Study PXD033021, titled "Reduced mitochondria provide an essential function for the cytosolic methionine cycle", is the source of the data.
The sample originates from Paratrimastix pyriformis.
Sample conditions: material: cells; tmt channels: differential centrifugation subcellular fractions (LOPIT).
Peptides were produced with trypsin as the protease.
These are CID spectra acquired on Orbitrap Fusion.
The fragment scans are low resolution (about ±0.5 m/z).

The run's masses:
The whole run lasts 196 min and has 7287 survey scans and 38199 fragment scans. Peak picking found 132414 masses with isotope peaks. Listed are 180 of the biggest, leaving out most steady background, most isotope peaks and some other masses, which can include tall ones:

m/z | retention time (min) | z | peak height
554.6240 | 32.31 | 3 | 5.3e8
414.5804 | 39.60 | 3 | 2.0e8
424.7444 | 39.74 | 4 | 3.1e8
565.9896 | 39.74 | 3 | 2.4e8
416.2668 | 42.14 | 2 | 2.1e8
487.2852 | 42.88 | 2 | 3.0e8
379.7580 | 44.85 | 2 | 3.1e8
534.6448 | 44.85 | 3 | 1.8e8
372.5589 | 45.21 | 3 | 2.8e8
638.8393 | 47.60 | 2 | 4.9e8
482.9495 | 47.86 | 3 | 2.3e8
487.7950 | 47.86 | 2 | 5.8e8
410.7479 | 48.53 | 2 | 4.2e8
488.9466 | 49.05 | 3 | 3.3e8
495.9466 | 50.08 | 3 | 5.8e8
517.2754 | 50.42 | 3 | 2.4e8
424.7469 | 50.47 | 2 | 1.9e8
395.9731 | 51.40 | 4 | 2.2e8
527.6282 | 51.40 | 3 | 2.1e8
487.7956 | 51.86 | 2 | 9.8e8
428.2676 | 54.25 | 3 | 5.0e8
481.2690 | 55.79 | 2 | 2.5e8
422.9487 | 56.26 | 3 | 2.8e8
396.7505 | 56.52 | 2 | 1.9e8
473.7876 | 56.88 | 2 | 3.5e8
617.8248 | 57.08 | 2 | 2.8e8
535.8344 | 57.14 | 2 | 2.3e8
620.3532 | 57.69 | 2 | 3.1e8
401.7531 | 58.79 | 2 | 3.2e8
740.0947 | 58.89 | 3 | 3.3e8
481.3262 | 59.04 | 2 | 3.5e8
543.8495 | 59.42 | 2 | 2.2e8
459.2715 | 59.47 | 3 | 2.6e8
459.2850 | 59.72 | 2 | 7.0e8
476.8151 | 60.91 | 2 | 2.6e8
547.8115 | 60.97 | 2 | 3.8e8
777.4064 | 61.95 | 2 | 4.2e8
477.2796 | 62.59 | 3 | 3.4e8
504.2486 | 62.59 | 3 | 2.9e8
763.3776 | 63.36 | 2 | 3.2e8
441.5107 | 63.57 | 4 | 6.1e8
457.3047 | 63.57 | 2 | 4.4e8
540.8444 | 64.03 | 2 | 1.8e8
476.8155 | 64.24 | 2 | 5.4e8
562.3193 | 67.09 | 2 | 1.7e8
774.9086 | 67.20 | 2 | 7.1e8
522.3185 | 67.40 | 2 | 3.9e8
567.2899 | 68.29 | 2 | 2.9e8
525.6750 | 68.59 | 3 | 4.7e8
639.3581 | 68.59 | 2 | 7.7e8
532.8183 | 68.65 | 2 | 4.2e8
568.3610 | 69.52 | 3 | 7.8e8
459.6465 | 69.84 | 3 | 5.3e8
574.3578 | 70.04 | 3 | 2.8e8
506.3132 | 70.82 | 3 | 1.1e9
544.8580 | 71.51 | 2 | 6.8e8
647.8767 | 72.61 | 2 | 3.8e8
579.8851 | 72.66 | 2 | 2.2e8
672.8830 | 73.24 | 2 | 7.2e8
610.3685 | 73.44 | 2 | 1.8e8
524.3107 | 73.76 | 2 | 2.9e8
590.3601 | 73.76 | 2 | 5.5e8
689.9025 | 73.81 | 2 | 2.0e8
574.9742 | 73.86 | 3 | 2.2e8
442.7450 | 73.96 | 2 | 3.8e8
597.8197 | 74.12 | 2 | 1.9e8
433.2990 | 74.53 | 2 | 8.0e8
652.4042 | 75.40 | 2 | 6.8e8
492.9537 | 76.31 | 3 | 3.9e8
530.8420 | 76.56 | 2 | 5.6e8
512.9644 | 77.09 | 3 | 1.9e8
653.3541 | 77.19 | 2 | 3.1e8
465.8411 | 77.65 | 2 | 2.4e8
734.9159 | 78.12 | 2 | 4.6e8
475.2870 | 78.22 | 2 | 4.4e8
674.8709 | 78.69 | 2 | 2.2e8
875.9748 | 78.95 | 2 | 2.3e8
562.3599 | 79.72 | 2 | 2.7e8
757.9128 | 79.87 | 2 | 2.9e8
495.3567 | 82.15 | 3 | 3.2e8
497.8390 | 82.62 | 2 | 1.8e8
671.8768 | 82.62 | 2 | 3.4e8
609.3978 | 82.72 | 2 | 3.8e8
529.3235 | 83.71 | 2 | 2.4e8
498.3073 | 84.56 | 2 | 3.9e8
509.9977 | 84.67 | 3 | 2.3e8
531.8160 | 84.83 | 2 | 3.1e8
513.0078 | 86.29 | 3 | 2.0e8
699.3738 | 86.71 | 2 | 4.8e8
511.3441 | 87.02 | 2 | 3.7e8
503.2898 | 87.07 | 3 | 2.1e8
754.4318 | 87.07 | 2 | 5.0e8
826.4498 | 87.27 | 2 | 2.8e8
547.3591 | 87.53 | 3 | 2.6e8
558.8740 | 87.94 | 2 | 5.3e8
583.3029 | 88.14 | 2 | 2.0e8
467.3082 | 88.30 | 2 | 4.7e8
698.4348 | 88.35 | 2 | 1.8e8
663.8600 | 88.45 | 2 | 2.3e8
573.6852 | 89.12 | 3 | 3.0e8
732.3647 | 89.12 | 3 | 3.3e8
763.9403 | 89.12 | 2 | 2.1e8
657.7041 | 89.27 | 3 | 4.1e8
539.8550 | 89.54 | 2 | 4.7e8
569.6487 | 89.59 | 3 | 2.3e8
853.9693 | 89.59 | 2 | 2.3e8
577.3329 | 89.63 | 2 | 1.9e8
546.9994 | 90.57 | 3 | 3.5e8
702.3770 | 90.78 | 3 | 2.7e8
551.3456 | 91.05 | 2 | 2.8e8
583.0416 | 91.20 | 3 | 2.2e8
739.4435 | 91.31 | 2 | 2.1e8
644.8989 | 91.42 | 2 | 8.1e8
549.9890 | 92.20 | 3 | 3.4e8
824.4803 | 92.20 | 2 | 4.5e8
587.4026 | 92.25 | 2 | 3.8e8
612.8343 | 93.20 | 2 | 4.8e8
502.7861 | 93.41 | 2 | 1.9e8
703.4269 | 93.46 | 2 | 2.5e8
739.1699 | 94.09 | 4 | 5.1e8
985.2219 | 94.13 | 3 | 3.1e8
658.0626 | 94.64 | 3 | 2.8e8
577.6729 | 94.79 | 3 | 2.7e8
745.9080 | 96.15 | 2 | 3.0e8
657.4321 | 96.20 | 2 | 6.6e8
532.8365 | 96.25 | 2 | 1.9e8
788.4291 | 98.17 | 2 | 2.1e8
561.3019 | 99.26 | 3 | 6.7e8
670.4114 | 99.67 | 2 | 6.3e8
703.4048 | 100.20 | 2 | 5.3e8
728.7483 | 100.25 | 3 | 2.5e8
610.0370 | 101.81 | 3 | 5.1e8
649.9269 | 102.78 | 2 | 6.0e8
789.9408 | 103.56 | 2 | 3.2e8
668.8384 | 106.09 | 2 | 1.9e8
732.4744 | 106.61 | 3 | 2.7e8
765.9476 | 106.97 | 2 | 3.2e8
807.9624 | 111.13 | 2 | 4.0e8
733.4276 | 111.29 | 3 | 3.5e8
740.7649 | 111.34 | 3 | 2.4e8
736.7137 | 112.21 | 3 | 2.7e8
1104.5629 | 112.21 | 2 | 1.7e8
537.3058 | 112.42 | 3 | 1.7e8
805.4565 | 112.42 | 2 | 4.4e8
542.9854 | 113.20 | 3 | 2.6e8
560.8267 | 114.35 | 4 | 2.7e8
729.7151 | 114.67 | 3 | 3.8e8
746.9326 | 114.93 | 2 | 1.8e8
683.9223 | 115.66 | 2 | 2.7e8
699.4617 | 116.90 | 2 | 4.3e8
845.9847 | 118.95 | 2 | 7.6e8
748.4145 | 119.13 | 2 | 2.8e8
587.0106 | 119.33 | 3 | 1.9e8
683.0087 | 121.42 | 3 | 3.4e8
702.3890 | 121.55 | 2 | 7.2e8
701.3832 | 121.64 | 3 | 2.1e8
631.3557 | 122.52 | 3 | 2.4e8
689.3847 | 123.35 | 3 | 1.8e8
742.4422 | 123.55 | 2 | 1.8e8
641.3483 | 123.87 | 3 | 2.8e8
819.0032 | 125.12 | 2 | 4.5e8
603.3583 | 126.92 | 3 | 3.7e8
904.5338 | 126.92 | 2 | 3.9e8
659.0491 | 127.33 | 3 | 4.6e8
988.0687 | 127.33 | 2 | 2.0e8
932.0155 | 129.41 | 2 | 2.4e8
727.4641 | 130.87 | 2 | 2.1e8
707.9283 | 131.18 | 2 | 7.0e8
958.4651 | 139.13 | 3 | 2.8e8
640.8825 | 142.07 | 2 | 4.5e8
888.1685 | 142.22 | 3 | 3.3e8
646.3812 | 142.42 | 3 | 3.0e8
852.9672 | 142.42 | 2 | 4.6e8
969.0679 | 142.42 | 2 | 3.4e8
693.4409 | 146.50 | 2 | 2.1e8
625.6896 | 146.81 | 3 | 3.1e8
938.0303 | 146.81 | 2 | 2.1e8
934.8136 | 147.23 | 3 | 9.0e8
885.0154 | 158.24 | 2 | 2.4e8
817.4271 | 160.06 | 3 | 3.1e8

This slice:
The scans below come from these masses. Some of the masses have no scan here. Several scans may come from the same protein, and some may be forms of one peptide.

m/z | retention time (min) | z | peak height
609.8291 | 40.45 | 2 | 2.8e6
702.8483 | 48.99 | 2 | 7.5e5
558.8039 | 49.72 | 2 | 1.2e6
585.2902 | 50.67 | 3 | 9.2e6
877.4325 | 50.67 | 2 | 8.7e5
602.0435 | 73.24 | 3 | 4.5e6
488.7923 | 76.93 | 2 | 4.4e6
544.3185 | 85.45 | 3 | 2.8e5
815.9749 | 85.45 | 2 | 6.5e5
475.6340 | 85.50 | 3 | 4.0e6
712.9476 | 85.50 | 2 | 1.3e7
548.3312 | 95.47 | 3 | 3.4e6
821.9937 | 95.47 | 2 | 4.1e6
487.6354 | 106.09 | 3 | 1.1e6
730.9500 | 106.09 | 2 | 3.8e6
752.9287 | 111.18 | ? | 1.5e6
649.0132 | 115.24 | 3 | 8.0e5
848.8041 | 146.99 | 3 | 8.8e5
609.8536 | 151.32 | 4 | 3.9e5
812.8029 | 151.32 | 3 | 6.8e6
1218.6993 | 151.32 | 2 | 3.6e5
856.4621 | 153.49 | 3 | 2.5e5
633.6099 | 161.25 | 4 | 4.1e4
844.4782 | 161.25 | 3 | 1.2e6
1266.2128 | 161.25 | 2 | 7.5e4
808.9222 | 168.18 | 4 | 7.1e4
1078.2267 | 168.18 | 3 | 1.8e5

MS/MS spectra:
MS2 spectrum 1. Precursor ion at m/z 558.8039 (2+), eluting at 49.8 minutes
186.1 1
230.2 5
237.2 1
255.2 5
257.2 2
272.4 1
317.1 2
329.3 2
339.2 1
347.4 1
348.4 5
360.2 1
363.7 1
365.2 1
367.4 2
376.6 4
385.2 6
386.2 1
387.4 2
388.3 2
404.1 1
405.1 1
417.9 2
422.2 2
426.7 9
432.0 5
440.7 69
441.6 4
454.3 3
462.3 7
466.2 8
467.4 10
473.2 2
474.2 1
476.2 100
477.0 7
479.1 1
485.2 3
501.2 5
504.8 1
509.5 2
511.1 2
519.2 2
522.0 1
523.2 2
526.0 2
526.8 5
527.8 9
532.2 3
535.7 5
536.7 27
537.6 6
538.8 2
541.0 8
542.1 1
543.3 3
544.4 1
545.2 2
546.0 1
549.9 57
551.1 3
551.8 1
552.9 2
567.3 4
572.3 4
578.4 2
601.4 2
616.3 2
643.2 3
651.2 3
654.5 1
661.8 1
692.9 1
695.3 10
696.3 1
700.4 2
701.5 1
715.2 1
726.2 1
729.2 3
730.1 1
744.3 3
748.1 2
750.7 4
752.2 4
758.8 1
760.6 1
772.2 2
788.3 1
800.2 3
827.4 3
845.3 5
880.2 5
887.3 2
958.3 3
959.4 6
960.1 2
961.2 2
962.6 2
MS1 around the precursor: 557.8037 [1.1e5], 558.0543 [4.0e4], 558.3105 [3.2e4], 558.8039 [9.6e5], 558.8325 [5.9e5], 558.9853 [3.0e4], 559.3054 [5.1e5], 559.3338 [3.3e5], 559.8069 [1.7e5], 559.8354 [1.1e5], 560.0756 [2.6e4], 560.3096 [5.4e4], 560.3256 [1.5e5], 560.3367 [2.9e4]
Annotated peaks: 440.7 = b6^2, 466.2 = b2, 476.2 = b7^2, 549.9 = precursor-18^2, 567.3 = b3, 651.2 = y6, 695.3 = b4, 696.3 = b4 iso1, 752.2 = b5, 880.2 = b6
Possible sequences:
#1 [+229.1629]-VHTQGQAF	99%
Source protein: Small nuclear ribonucleoprotein component (PAPYR_3939, A0ABQ8UKZ9)

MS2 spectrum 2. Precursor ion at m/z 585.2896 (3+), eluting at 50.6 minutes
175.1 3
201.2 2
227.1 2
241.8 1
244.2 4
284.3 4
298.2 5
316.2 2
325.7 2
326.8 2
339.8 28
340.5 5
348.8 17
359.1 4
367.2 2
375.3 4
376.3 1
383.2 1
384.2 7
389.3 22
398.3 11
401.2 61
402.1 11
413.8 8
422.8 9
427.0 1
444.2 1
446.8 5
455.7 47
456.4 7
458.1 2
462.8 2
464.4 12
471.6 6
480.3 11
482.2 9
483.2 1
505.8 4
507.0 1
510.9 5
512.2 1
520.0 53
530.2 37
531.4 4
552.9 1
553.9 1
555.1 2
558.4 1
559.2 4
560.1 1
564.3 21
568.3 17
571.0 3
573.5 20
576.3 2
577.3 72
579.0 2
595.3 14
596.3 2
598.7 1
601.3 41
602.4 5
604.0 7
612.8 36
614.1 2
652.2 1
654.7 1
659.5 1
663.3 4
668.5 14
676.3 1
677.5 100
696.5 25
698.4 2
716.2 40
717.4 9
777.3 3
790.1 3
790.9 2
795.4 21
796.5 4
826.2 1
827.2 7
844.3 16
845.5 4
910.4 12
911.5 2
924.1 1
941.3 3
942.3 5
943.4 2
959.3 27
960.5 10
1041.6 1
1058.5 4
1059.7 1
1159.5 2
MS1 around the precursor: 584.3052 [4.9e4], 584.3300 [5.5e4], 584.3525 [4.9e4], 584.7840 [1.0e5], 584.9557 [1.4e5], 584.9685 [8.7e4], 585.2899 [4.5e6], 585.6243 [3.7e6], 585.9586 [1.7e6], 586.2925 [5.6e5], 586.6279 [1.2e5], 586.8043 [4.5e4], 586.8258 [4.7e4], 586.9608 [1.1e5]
Annotated peaks: 175.1 = y1, 201.2 = y3^2, 298.2 = b3^2, 339.8 = b4-18^2, 348.8 = b4^2, 367.2 = b1, 389.3 = b5-18^2, 398.3 = b5^2, 401.2 = y3, 402.1 = y3 iso1, 422.8 = y7^2, 446.8 = b6-18^2, 455.7 = b6^2, 480.3 = y8^2, 482.2 = b2, 483.2 = b2 iso1, 520.0 = b7^2, 530.2 = y4, 568.3 = b8-18^2, 577.3 = b8^2, 595.3 = b3, 596.3 = b3 iso1, 601.3 = y5, 602.4 = y5 iso1, 612.8 = b9^2, 677.5 = b10^2, 716.2 = y6, 717.4 = y6 iso1, 777.3 = b5-18, 795.4 = b5, 796.5 = b5 iso1, 827.2 = y7-17, 844.3 = y7, 845.5 = y7 iso1, 910.4 = b6, 911.5 = b6 iso1, 941.3 = y8-18, 942.3 = y8-17, 943.4 = y8-17 iso1, 959.3 = y8, 1058.5 = y9, 1159.5 = y10
Possible sequences:
#1 [+229.1629]-HDLTVDQDAEPER	99%
Source protein: Small nuclear ribonucleoprotein component (PAPYR_3939, A0ABQ8UKZ9)

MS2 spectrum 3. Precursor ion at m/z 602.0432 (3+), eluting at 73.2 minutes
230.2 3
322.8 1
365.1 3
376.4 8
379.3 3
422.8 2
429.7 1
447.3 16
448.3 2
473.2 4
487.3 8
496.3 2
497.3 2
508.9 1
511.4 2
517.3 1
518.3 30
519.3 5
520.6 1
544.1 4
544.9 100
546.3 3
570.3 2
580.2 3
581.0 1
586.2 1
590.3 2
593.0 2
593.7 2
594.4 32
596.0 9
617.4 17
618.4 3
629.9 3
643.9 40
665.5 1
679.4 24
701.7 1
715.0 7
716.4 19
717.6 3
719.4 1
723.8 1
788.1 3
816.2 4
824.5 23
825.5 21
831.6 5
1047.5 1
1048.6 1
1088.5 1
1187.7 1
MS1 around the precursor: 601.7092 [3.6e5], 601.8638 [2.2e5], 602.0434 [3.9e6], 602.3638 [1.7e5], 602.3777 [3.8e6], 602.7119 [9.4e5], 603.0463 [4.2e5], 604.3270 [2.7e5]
Annotated peaks: 376.4 = y1, 379.3 = b3^2, 422.8 = b4^2, 447.3 = y2, 448.3 = y2 iso1, 487.3 = b5^2, 518.3 = y3, 519.3 = y3 iso1, 544.9 = b6^2, 594.4 = b7^2, 596.0 = precursor-18^3, 617.4 = y4, 618.4 = y4 iso1, 643.9 = b8^2, 679.4 = b9^2, 715.0 = b10^2, 716.4 = y5, 717.6 = y5 iso1, 831.6 = y6, 1047.5 = y8
Possible sequences:
#1 [+229.1629]-K[+229.1629]GLSEDVVAAK[+229.1629]	99%
Source protein: Small nuclear ribonucleoprotein component (PAPYR_3939, A0ABQ8UKZ9)

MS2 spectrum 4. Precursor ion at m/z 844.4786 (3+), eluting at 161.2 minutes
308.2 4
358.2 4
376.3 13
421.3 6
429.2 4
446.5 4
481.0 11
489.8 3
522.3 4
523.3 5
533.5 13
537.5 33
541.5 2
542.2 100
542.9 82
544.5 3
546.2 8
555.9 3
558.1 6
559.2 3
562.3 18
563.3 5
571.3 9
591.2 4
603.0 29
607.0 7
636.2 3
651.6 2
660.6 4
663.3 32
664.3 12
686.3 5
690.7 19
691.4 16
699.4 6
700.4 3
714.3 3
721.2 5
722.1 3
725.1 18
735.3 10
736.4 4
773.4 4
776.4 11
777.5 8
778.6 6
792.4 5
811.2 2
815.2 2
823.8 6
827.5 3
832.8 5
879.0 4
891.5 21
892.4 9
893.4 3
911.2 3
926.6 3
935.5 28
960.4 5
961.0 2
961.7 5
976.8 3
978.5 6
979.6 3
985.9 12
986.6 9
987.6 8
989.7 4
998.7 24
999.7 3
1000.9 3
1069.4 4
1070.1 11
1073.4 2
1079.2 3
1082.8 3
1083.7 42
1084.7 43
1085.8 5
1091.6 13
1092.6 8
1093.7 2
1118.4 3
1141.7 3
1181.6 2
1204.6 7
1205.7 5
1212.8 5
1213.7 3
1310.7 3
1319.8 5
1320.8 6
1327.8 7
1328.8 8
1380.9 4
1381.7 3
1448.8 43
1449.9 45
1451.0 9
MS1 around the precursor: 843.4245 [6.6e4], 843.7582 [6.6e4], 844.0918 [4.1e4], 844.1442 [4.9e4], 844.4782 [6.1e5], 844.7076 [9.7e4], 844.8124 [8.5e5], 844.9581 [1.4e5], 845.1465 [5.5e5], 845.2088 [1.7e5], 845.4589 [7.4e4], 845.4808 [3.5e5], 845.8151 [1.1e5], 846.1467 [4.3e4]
Annotated peaks: 376.3 = y1, 542.2 = y7^2, 562.3 = y2, 563.3 = y2 iso1, 603.0 = b9^2, 636.2 = b3, 663.3 = y3, 725.1 = b11^2, 735.3 = b4, 736.4 = b4 iso1, 773.4 = b12^2, 776.4 = y4, 792.4 = b5, 891.5 = b6, 892.4 = b6 iso1, 935.5 = b15^2, 978.5 = b7, 979.6 = b7 iso1, 985.9 = b16^2, 986.6 = y6, 1083.7 = y7, 1091.6 = b8, 1092.6 = b8 iso1, 1204.6 = b9, 1205.7 = b9 iso1, 1212.8 = y8, 1213.7 = y8 iso1, 1319.8 = b10, 1327.8 = y9, 1448.8 = b11, 1449.9 = b11 iso1
Possible sequences:
#1 [+229.1629]-QYDVGVSILDEPPLLTWK[+229.1629]	99%
Source protein: SET domain-containing protein (PAPYR_6478, A0ABQ8UF85)

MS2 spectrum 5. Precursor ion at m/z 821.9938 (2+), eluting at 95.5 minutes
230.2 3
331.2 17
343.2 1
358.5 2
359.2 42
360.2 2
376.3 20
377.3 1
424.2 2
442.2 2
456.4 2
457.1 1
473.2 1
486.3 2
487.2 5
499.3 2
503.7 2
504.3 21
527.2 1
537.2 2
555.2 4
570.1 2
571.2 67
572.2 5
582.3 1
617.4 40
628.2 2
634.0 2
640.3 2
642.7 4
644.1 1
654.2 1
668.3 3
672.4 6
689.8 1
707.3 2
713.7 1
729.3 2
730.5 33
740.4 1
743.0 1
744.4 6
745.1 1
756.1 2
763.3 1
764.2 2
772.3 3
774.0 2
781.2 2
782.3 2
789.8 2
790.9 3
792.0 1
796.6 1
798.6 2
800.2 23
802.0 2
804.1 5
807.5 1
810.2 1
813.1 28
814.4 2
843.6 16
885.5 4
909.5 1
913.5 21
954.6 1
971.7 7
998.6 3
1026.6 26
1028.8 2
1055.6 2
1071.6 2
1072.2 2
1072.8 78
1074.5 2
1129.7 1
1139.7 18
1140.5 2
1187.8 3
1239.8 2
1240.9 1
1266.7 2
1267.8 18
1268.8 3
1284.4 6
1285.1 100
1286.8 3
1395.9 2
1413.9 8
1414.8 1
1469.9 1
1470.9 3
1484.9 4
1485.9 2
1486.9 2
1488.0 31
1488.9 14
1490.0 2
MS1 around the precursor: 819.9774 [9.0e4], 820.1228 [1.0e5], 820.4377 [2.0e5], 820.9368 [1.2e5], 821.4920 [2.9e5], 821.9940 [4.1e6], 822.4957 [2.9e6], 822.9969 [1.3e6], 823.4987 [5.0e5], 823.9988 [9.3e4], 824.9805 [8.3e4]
Annotated peaks: 331.2 = a1, 359.2 = b1, 360.2 = b1 iso1, 376.3 = y1, 377.3 = y1 iso1, 456.4 = b2, 504.3 = y2, 571.2 = b3, 572.2 = b3 iso1, 617.4 = y3, 634.0 = y9-18^2, 672.4 = b4, 730.5 = y4, 813.1 = precursor-18^2, 843.6 = y5, 885.5 = a6, 913.5 = b6, 971.7 = y6, 998.6 = a7, 1026.6 = b7, 1072.8 = y7, 1139.7 = b8, 1187.8 = y8, 1266.7 = y9-18, 1267.8 = b9, 1268.8 = b9 iso1
Possible sequences:
#1 [+229.1629]-EPDTQIILQK[+229.1629]	99%
Source protein: Small nuclear ribonucleoprotein component (PAPYR_3939, A0ABQ8UKZ9)

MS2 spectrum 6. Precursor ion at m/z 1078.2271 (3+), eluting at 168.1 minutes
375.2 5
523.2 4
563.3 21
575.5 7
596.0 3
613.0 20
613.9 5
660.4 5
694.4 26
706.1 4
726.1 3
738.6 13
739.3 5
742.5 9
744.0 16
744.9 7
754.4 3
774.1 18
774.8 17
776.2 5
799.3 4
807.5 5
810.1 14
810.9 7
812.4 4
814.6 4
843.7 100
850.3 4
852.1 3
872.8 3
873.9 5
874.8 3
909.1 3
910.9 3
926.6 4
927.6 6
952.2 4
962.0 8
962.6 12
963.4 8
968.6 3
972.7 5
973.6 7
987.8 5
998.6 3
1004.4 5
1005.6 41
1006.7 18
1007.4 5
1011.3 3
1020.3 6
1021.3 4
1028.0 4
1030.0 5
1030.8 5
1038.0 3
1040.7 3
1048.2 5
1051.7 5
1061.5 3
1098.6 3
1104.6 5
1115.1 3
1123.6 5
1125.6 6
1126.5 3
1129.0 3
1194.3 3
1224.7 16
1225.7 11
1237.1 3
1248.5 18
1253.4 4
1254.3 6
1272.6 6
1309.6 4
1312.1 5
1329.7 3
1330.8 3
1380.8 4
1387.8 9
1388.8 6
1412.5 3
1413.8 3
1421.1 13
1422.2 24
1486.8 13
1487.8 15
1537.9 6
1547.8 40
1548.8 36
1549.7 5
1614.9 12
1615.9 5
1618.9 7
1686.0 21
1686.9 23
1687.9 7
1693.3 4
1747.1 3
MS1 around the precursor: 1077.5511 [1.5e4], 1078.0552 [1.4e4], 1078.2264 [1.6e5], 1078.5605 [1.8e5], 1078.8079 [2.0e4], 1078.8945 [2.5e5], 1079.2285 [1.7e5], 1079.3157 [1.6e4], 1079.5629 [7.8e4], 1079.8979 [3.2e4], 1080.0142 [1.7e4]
Annotated peaks: 375.2 = y3, 563.3 = b7^2, 613.0 = b8^2, 694.4 = b9^2, 726.1 = y13^2, 738.6 = y6, 744.0 = b10^2, 774.8 = y14^2, 810.1 = y15^2, 843.7 = b12^2, 927.6 = b14^2, 962.6 = b6, 1005.6 = y9, 1006.7 = y9 iso1, 1125.6 = b7, 1126.5 = b7 iso1, 1224.7 = b8, 1225.7 = b8 iso1, 1248.5 = b20^2, 1329.7 = b21^2, 1387.8 = b9, 1388.8 = b9 iso1, 1486.8 = b10, 1547.8 = y14, 1548.8 = y14 iso1, 1614.9 = b11, 1615.9 = b11 iso1, 1618.9 = y15, 1686.0 = b12, 1686.9 = b12 iso1, 1747.1 = y16
Possible sequences:
#1 [+229.1629]-LMEPVYYVYVQAPADC[+57.0215]VPAVYTVLSR	99%
Source protein: Small nuclear ribonucleoprotein component (PAPYR_3939, A0ABQ8UKZ9)

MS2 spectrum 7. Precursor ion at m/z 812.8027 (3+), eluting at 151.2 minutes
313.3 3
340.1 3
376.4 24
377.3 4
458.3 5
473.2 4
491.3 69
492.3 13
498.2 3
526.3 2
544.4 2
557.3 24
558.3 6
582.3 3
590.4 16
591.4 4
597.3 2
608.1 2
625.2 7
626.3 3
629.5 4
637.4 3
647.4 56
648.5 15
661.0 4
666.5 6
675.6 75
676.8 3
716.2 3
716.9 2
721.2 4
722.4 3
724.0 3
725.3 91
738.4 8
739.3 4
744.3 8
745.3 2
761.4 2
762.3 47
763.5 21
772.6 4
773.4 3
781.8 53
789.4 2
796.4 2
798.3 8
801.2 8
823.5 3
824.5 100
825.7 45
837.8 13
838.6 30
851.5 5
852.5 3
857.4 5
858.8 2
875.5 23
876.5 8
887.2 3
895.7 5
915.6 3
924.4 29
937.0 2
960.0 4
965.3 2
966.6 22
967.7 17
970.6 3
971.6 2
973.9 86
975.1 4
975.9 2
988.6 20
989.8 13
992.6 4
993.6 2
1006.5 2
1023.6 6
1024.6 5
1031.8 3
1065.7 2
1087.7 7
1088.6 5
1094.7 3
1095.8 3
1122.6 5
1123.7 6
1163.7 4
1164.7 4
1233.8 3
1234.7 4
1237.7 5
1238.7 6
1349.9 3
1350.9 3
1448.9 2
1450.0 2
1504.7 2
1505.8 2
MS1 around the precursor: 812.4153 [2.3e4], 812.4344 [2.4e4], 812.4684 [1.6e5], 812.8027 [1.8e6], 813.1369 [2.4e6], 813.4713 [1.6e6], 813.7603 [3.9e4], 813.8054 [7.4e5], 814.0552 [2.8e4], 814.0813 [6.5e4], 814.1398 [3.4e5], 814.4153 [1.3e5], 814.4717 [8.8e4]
Annotated peaks: 376.4 = y1, 377.3 = y1 iso1, 458.3 = b2, 491.3 = y2, 492.3 = y2 iso1, 557.3 = b3, 558.3 = b3 iso1, 582.3 = b10^2, 590.4 = y3, 591.4 = y3 iso1, 647.4 = y4, 648.5 = y4 iso1, 675.6 = b11^2, 725.3 = b12^2 or b5, 744.3 = y5-18, 745.3 = y5-18 iso1, 762.3 = y5, 763.5 = y5 iso1, 781.8 = b13^2, 824.5 = b6, 825.7 = b6 iso1, 837.8 = b14^2, 875.5 = y6, 876.5 = y6 iso1, 924.4 = b16^2, 970.6 = y7-18, 973.9 = b17^2, 988.6 = y7, 989.8 = y7 iso1, 992.6 = b8, 993.6 = b8 iso1, 1087.7 = y8, 1088.6 = y8 iso1, 1163.7 = b10, 1164.7 = b10 iso1, 1448.9 = b12, 1450.0 = b12 iso1
Possible sequences:
#1 [+229.1629]-VEVPAVPAGNWVLLDGVDK[+229.1629]	99%
Source protein: Small nuclear ribonucleoprotein component (PAPYR_3939, A0ABQ8UKZ9)

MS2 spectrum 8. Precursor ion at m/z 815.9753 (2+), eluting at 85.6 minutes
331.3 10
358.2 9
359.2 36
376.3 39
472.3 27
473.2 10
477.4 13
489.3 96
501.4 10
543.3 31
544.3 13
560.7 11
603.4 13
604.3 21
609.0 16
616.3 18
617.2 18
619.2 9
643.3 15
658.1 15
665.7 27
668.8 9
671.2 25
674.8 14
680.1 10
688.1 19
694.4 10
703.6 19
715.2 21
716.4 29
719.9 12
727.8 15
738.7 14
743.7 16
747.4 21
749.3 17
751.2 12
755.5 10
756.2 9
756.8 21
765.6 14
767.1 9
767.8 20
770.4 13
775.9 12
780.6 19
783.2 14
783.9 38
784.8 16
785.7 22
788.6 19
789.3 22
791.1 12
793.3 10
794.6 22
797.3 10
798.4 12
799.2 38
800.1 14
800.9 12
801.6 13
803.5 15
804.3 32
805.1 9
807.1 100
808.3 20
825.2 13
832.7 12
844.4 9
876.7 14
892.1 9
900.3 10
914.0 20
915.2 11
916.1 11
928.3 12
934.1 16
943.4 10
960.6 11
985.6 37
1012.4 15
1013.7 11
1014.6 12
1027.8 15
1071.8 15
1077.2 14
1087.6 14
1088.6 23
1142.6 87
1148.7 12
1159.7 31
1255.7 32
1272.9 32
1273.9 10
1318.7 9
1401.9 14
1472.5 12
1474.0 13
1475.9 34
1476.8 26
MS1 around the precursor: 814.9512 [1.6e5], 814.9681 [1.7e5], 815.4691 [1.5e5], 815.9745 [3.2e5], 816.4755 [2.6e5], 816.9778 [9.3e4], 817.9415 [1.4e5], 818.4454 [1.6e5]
Annotated peaks: 359.2 = b1, 376.3 = y1, 472.3 = b2, 473.2 = b2 iso1, 489.3 = y2, 543.3 = b3, 544.3 = b3 iso1, 604.3 = y3, 643.3 = a4, 703.6 = y4, 807.1 = precursor-18^2, 960.6 = y6, 1088.6 = y7, 1142.6 = b8, 1159.7 = y8, 1255.7 = b9, 1272.9 = y9, 1273.9 = y9 iso1
Possible sequences:
#1 [+229.1629]-ELAQQEVDLK[+229.1629]	99%
Source protein: Small nuclear ribonucleoprotein component (PAPYR_3939, A0ABQ8UKZ9)

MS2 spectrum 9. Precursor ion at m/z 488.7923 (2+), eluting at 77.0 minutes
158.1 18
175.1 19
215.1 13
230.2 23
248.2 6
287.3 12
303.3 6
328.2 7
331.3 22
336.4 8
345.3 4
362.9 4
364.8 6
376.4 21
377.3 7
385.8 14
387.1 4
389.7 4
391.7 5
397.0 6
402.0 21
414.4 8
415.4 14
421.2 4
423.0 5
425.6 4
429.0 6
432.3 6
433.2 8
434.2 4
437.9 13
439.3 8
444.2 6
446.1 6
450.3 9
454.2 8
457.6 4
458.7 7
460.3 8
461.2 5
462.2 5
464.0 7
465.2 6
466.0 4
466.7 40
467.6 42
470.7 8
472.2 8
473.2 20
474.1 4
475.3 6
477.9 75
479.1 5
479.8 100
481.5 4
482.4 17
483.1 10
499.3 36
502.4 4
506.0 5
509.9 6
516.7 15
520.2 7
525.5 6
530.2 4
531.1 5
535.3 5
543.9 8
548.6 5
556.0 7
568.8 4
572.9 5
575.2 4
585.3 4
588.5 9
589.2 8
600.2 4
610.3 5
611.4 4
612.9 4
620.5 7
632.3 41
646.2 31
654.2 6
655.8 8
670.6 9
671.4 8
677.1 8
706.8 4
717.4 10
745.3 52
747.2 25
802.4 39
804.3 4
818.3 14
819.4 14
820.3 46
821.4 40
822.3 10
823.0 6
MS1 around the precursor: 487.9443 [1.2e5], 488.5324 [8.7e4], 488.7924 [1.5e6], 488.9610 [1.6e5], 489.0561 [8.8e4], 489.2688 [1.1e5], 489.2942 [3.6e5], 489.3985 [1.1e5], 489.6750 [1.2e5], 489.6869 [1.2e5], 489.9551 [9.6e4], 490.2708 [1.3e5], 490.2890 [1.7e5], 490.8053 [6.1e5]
Annotated peaks: 158.1 = y1-17, 175.1 = y1, 215.1 = y2-17, 303.3 = a1, 331.3 = b1, 345.3 = y3, 450.3 = a2, 460.3 = b2-18, 479.8 = precursor-18^2, 499.3 = y5, 575.2 = b3, 632.3 = b4, 646.2 = y6, 745.3 = b5, 802.4 = b6
Possible sequences:
#1 [+229.1629]-TFPGLGR	99%
Source protein: SET domain-containing protein (PAPYR_6478, A0ABQ8UF85)

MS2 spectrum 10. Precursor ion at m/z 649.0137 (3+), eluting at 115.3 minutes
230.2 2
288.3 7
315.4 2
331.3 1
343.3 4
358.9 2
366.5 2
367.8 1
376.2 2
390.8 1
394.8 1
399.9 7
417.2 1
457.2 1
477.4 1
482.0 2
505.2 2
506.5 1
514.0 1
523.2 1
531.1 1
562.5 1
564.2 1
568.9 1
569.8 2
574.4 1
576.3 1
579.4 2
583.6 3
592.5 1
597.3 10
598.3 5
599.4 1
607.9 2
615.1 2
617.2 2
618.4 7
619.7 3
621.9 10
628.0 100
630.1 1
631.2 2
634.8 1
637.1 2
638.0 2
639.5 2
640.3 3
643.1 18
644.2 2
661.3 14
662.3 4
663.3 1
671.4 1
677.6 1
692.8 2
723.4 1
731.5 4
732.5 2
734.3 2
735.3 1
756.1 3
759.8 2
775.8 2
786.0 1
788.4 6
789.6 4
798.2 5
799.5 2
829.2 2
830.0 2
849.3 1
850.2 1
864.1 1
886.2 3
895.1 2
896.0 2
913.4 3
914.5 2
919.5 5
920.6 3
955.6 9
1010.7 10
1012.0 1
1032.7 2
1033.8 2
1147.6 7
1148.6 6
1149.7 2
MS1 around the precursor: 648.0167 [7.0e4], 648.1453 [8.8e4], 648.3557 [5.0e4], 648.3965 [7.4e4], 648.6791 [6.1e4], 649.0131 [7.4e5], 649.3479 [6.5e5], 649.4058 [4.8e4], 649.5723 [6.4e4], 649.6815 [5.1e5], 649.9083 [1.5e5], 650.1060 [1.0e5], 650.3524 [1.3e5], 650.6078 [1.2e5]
Annotated peaks: 288.3 = y2, 607.9 = y10^2, 618.4 = b3, 661.3 = y5, 662.3 = y5 iso1, 731.5 = b4, 732.5 = b4 iso1, 756.1 = b11^2, 788.4 = b5, 798.2 = y6, 886.2 = b13^2, 913.4 = y7, 914.5 = y7 iso1, 919.5 = b6, 920.6 = b6 iso1, 1147.6 = b8, 1148.6 = b8 iso1
Possible sequences:
#1 [+229.1629]-QFLIGMLDHPEM[+15.9949]IR	99%
Source protein: Small nuclear ribonucleoprotein component (PAPYR_3939, A0ABQ8UKZ9)

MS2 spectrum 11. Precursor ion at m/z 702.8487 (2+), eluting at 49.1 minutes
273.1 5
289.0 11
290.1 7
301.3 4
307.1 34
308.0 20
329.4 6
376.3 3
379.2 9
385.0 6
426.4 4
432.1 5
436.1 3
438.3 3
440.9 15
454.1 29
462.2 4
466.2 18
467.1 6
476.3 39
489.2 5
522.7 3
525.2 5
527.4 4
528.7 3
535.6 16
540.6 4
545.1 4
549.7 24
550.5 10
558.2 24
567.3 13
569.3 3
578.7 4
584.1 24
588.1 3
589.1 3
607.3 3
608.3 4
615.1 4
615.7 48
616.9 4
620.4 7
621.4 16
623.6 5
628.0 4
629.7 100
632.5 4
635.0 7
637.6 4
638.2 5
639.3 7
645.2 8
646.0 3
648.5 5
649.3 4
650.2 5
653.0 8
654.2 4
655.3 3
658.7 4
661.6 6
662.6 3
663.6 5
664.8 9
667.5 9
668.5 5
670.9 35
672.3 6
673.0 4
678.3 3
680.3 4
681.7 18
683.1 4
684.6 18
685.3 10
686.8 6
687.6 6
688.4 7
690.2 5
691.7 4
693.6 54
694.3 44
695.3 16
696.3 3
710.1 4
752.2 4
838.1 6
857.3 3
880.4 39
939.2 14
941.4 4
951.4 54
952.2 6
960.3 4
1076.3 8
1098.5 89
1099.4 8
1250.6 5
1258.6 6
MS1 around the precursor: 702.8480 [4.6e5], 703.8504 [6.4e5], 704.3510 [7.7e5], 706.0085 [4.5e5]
Compared with scan 1, this peptide measures about 288.09 Da heavier. Recurring here: scan 1's b2, b3, b4, b6, b6^2 and b7^2.
Annotated peaks: 289.0 = y2-18, 307.1 = y2, 436.1 = y3-18, 438.3 = a2, 440.9 = b6^2, 454.1 = y3, 466.2 = b2, 467.1 = b2 iso1, 476.3 = b7^2, 525.2 = y4, 549.7 = b8^2, 567.3 = b3, 629.7 = b9^2, 678.3 = b4-17, 693.6 = precursor-18^2, 695.3 = b4, 696.3 = b4 iso1, 880.4 = b6, 951.4 = b7, 952.2 = b7 iso1, 1076.3 = y9, 1098.5 = b8, 1099.4 = b8 iso1, 1258.6 = b9
Possible sequences:
#1 [+229.1629]-VHTQGQAFC[+57.0215]Q	99%
Source protein: Small nuclear ribonucleoprotein component (PAPYR_3939, A0ABQ8UKZ9)

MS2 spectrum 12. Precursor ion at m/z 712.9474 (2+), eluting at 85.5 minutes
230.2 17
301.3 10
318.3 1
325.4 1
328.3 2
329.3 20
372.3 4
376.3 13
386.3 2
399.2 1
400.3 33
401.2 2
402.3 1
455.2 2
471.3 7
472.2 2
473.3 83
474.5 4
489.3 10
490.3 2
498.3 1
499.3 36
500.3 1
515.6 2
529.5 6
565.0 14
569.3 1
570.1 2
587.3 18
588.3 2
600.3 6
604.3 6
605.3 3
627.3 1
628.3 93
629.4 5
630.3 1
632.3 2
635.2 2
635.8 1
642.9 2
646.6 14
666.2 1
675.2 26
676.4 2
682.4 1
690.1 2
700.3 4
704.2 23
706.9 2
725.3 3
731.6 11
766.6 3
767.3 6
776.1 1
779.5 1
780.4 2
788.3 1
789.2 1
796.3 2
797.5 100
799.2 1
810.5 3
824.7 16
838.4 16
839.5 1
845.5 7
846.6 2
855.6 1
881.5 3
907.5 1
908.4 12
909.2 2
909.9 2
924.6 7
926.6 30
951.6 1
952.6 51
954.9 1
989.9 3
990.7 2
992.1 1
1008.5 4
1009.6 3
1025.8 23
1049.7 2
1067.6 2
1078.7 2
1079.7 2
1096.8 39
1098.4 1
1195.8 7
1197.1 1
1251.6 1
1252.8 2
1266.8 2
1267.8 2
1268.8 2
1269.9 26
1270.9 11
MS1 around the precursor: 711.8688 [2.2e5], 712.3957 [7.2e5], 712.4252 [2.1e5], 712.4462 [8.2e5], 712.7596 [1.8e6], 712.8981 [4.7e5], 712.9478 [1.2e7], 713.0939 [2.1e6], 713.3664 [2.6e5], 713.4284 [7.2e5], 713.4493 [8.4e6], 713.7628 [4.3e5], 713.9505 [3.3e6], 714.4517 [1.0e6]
Annotated peaks: 301.3 = a1, 329.3 = b1, 372.3 = a2, 376.3 = y1, 400.3 = b2, 401.2 = b2 iso1, 471.3 = a3, 473.3 = y2, 499.3 = b3, 500.3 = b3 iso1, 587.3 = y3, 588.3 = y3 iso1, 628.3 = b4, 629.4 = b4 iso1, 700.3 = y4, 704.2 = precursor-18^2, 725.3 = b5, 797.5 = y5, 810.5 = a6, 838.4 = b6, 839.5 = b6 iso1, 908.4 = y6-18, 924.6 = a7, 926.6 = y6, 952.6 = b7, 1025.8 = y7, 1079.7 = y8-17, 1096.8 = y8
Possible sequences:
#1 [+229.1629]-VAVEPLNPK[+229.1629]	99%
Source protein: Small nuclear ribonucleoprotein component (PAPYR_3939, A0ABQ8UKZ9)

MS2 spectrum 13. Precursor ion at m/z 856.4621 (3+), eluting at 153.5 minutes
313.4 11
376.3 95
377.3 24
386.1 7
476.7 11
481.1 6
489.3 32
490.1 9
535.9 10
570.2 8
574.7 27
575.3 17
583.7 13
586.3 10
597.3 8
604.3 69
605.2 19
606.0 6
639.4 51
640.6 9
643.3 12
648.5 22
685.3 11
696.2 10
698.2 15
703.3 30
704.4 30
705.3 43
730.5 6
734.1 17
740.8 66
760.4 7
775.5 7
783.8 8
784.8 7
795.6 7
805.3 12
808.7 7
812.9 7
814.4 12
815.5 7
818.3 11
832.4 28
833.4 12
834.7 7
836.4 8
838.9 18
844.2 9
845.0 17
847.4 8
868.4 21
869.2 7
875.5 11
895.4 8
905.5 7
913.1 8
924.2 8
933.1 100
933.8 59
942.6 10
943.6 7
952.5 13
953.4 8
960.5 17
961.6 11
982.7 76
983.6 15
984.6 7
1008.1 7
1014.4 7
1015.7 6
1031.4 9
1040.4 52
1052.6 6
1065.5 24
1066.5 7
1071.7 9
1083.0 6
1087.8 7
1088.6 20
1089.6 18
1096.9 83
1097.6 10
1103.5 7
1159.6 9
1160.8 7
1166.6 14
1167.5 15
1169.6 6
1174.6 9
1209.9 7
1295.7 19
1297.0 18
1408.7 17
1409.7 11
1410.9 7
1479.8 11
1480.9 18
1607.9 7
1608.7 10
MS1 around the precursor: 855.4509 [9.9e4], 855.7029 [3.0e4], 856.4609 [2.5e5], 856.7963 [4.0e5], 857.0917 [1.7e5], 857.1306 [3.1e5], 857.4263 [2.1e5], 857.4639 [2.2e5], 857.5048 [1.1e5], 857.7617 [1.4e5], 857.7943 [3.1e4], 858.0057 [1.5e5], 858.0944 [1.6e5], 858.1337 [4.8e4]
Against scan 8, the neutral mass is about 936.43 Da heavier. Recurring here: scan 8's y1, y2, y3, y4, y6, y7 and y8. Moved by the same mass: that scan's b1 to 1295.7 (b9 here), b2 to 1408.7 (b10 here), b3 to 1479.8 (b11 here).
Annotated peaks: 376.3 = y1, 489.3 = y2, 586.3 = y3-18, 604.3 = y3, 639.4 = b9-18^2, 648.5 = b9^2, 703.3 = y4, 705.3 = b10^2, 740.8 = b11^2, 795.6 = b12-18^2, 805.3 = b5, 808.7 = y12^2, 814.4 = y5-18, 832.4 = y5, 833.4 = y5 iso1, 868.4 = b13^2, 933.1 = b14^2, 942.6 = y6-18, 943.6 = y6-18 iso1, 952.5 = b6, 953.4 = b6 iso1, 960.5 = y6, 961.6 = y6 iso1, 982.7 = b15^2, 1040.4 = b16^2, 1065.5 = b7, 1066.5 = b7 iso1, 1088.6 = y7, 1096.9 = b17^2, 1159.6 = y8, 1166.6 = b8, 1295.7 = b9, 1408.7 = b10, 1409.7 = b10 iso1, 1479.8 = b11, 1607.9 = b12
Possible sequences:
#1 [+229.1629]-FLDEAM[+15.9949]LTELAQQEVDLK[+229.1629]	99%
Source protein: Small nuclear ribonucleoprotein component (PAPYR_3939, A0ABQ8UKZ9)

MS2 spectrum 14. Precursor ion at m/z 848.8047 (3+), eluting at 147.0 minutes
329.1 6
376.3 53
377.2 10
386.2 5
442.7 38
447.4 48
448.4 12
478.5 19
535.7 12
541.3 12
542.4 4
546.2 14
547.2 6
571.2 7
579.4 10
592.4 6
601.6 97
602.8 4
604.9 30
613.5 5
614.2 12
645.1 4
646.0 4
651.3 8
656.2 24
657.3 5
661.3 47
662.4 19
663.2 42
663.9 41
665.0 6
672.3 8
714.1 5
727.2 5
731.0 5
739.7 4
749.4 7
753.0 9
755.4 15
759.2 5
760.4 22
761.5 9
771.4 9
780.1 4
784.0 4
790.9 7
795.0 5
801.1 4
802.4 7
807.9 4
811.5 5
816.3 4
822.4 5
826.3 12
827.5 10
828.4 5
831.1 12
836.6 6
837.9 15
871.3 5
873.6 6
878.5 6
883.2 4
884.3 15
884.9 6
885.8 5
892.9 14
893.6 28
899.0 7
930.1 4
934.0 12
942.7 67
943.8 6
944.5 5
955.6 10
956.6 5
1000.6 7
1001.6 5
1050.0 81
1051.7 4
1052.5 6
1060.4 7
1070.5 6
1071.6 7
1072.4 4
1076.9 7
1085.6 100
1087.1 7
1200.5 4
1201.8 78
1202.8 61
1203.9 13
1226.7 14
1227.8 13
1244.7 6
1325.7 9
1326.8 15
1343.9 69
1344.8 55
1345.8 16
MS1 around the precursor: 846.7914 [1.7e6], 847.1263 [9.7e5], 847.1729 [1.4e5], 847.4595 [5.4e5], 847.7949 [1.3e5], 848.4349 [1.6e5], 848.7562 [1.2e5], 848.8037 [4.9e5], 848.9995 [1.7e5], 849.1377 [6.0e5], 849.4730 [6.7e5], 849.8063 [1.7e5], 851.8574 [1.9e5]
Annotated peaks: 376.3 = y1, 377.2 = y1 iso1, 447.4 = y2, 448.4 = y2 iso1, 478.5 = b7^2, 546.2 = y3, 547.2 = y3 iso1, 601.6 = y9^2, 651.3 = y10^2, 661.3 = y4, 662.4 = y4 iso1, 672.3 = b11^2, 760.4 = y5, 761.5 = y5 iso1, 771.4 = b5, 801.1 = b13^2, 831.1 = y14^2, 836.6 = b14^2, 873.6 = y6, 892.9 = b15^2, 942.7 = b16^2, 944.5 = y7, 955.6 = b7, 956.6 = b7 iso1, 1050.0 = b18^2, 1070.5 = b8, 1201.8 = y9, 1202.8 = y9 iso1, 1226.7 = b10-18, 1227.8 = b10-18 iso1, 1244.7 = b10, 1325.7 = b11-18, 1343.9 = b11, 1344.8 = b11 iso1
Possible sequences:
#1 [+229.1629]-LLEEGLADSSVPC[+57.0215]ALVDVAK[+229.1629]	99%
Source protein: SET domain-containing protein (PAPYR_6478, A0ABQ8UF85)

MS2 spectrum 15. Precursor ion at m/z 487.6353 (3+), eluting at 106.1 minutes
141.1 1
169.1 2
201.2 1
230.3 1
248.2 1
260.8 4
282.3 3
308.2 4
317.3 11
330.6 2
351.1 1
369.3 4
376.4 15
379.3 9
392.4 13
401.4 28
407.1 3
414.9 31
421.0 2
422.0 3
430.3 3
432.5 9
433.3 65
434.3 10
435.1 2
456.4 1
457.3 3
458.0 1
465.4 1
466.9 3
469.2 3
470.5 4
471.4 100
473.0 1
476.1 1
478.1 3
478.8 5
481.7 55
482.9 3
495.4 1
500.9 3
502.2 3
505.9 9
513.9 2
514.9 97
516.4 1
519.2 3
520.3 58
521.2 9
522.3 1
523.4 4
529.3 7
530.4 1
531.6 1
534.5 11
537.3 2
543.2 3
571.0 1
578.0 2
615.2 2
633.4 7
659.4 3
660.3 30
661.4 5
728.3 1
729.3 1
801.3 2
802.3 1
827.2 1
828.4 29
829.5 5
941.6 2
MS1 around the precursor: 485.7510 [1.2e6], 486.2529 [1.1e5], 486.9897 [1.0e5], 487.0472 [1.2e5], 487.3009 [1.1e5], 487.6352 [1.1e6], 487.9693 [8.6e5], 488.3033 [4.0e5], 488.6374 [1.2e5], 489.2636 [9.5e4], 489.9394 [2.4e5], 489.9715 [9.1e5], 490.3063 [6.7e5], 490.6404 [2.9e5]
Annotated peaks: 260.8 = y3^2, 317.3 = y4^2 or b1, 376.4 = y1, 379.3 = b5^2, 392.4 = y6-18^2, 401.4 = y6^2, 414.9 = b6^2, 430.3 = b2, 433.3 = y2, 434.3 = y2 iso1, 466.9 = y7^2, 471.4 = b7^2, 481.7 = precursor-18^3, 502.2 = y3-18, 505.9 = b8-18^2, 514.9 = b8^2, 520.3 = y3, 521.2 = y3 iso1, 529.3 = b3, 530.4 = b3 iso1, 534.5 = b9-18^2, 543.2 = b9^2, 633.4 = y4, 660.3 = b4, 661.4 = b4 iso1, 828.4 = b6, 829.5 = b6 iso1, 941.6 = b7
Possible sequences:
#1 [+229.1629]-SLVMPALSGK[+229.1629]	99%
Source protein: Small nuclear ribonucleoprotein component (PAPYR_3939, A0ABQ8UKZ9)

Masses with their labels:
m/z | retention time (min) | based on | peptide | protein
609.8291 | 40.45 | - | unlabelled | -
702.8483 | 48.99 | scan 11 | [+229.1629]-VHTQGQAFC[+57.0215]Q | Small nuclear ribonucleoprotein component (A0ABQ8UKZ9)
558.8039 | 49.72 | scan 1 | [+229.1629]-VHTQGQAF | Small nuclear ribonucleoprotein component (A0ABQ8UKZ9)
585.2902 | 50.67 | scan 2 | [+229.1629]-HDLTVDQDAEPER | Small nuclear ribonucleoprotein component (A0ABQ8UKZ9)
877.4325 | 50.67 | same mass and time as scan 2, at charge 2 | [+229.1629]-HDLTVDQDAEPER | Small nuclear ribonucleoprotein component (A0ABQ8UKZ9)
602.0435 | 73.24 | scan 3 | [+229.1629]-K[+229.1629]GLSEDVVAAK[+229.1629] | Small nuclear ribonucleoprotein component (A0ABQ8UKZ9)
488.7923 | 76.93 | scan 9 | [+229.1629]-TFPGLGR | SET domain-containing protein (A0ABQ8UF85)
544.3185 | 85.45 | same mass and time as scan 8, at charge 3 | [+229.1629]-ELAQQEVDLK[+229.1629] | Small nuclear ribonucleoprotein component (A0ABQ8UKZ9)
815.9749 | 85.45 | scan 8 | [+229.1629]-ELAQQEVDLK[+229.1629] | Small nuclear ribonucleoprotein component (A0ABQ8UKZ9)
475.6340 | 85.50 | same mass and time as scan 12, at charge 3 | [+229.1629]-VAVEPLNPK[+229.1629] | Small nuclear ribonucleoprotein component (A0ABQ8UKZ9)
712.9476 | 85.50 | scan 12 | [+229.1629]-VAVEPLNPK[+229.1629] | Small nuclear ribonucleoprotein component (A0ABQ8UKZ9)
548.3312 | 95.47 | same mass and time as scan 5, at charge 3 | [+229.1629]-EPDTQIILQK[+229.1629] | Small nuclear ribonucleoprotein component (A0ABQ8UKZ9)
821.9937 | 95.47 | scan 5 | [+229.1629]-EPDTQIILQK[+229.1629] | Small nuclear ribonucleoprotein component (A0ABQ8UKZ9)
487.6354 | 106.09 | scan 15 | [+229.1629]-SLVMPALSGK[+229.1629] | Small nuclear ribonucleoprotein component (A0ABQ8UKZ9)
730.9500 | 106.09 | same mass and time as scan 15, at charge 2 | [+229.1629]-SLVMPALSGK[+229.1629] | Small nuclear ribonucleoprotein component (A0ABQ8UKZ9)
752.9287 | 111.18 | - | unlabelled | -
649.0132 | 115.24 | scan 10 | [+229.1629]-QFLIGMLDHPEM[+15.9949]IR | Small nuclear ribonucleoprotein component (A0ABQ8UKZ9)
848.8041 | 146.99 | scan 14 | [+229.1629]-LLEEGLADSSVPC[+57.0215]ALVDVAK[+229.1629] | SET domain-containing protein (A0ABQ8UF85)
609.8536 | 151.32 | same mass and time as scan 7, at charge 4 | [+229.1629]-VEVPAVPAGNWVLLDGVDK[+229.1629] | Small nuclear ribonucleoprotein component (A0ABQ8UKZ9)
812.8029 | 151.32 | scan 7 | [+229.1629]-VEVPAVPAGNWVLLDGVDK[+229.1629] | Small nuclear ribonucleoprotein component (A0ABQ8UKZ9)
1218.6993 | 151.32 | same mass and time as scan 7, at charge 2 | [+229.1629]-VEVPAVPAGNWVLLDGVDK[+229.1629] | Small nuclear ribonucleoprotein component (A0ABQ8UKZ9)
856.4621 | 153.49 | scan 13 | [+229.1629]-FLDEAM[+15.9949]LTELAQQEVDLK[+229.1629] | Small nuclear ribonucleoprotein component (A0ABQ8UKZ9)
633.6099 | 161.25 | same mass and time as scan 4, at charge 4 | [+229.1629]-QYDVGVSILDEPPLLTWK[+229.1629] | SET domain-containing protein (A0ABQ8UF85)
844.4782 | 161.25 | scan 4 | [+229.1629]-QYDVGVSILDEPPLLTWK[+229.1629] | SET domain-containing protein (A0ABQ8UF85)
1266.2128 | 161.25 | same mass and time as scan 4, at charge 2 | [+229.1629]-QYDVGVSILDEPPLLTWK[+229.1629] | SET domain-containing protein (A0ABQ8UF85)
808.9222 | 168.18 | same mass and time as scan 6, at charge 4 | [+229.1629]-LMEPVYYVYVQAPADC[+57.0215]VPAVYTVLSR | Small nuclear ribonucleoprotein component (A0ABQ8UKZ9)
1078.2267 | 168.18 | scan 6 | [+229.1629]-LMEPVYYVYVQAPADC[+57.0215]VPAVYTVLSR | Small nuclear ribonucleoprotein component (A0ABQ8UKZ9)

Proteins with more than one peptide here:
- Scans 1, 2, 3, 5, 6, 7, 8, 10, 11, 12, 13 and 15: 12 peptides of Small nuclear ribonucleoprotein component (PAPYR_3939, A0ABQ8UKZ9). These scans cover residues 61-70, 108-120, 146-159, 211-220, 584-602, 637-645, 850-875, 912-921 and 964-992 of its 995 residues.
- Scans 4, 9 and 14: 3 peptides of SET domain-containing protein (PAPYR_6478, A0ABQ8UF85). These scans cover residues 5-11, 18-35 and 75-94 of its 681 residues.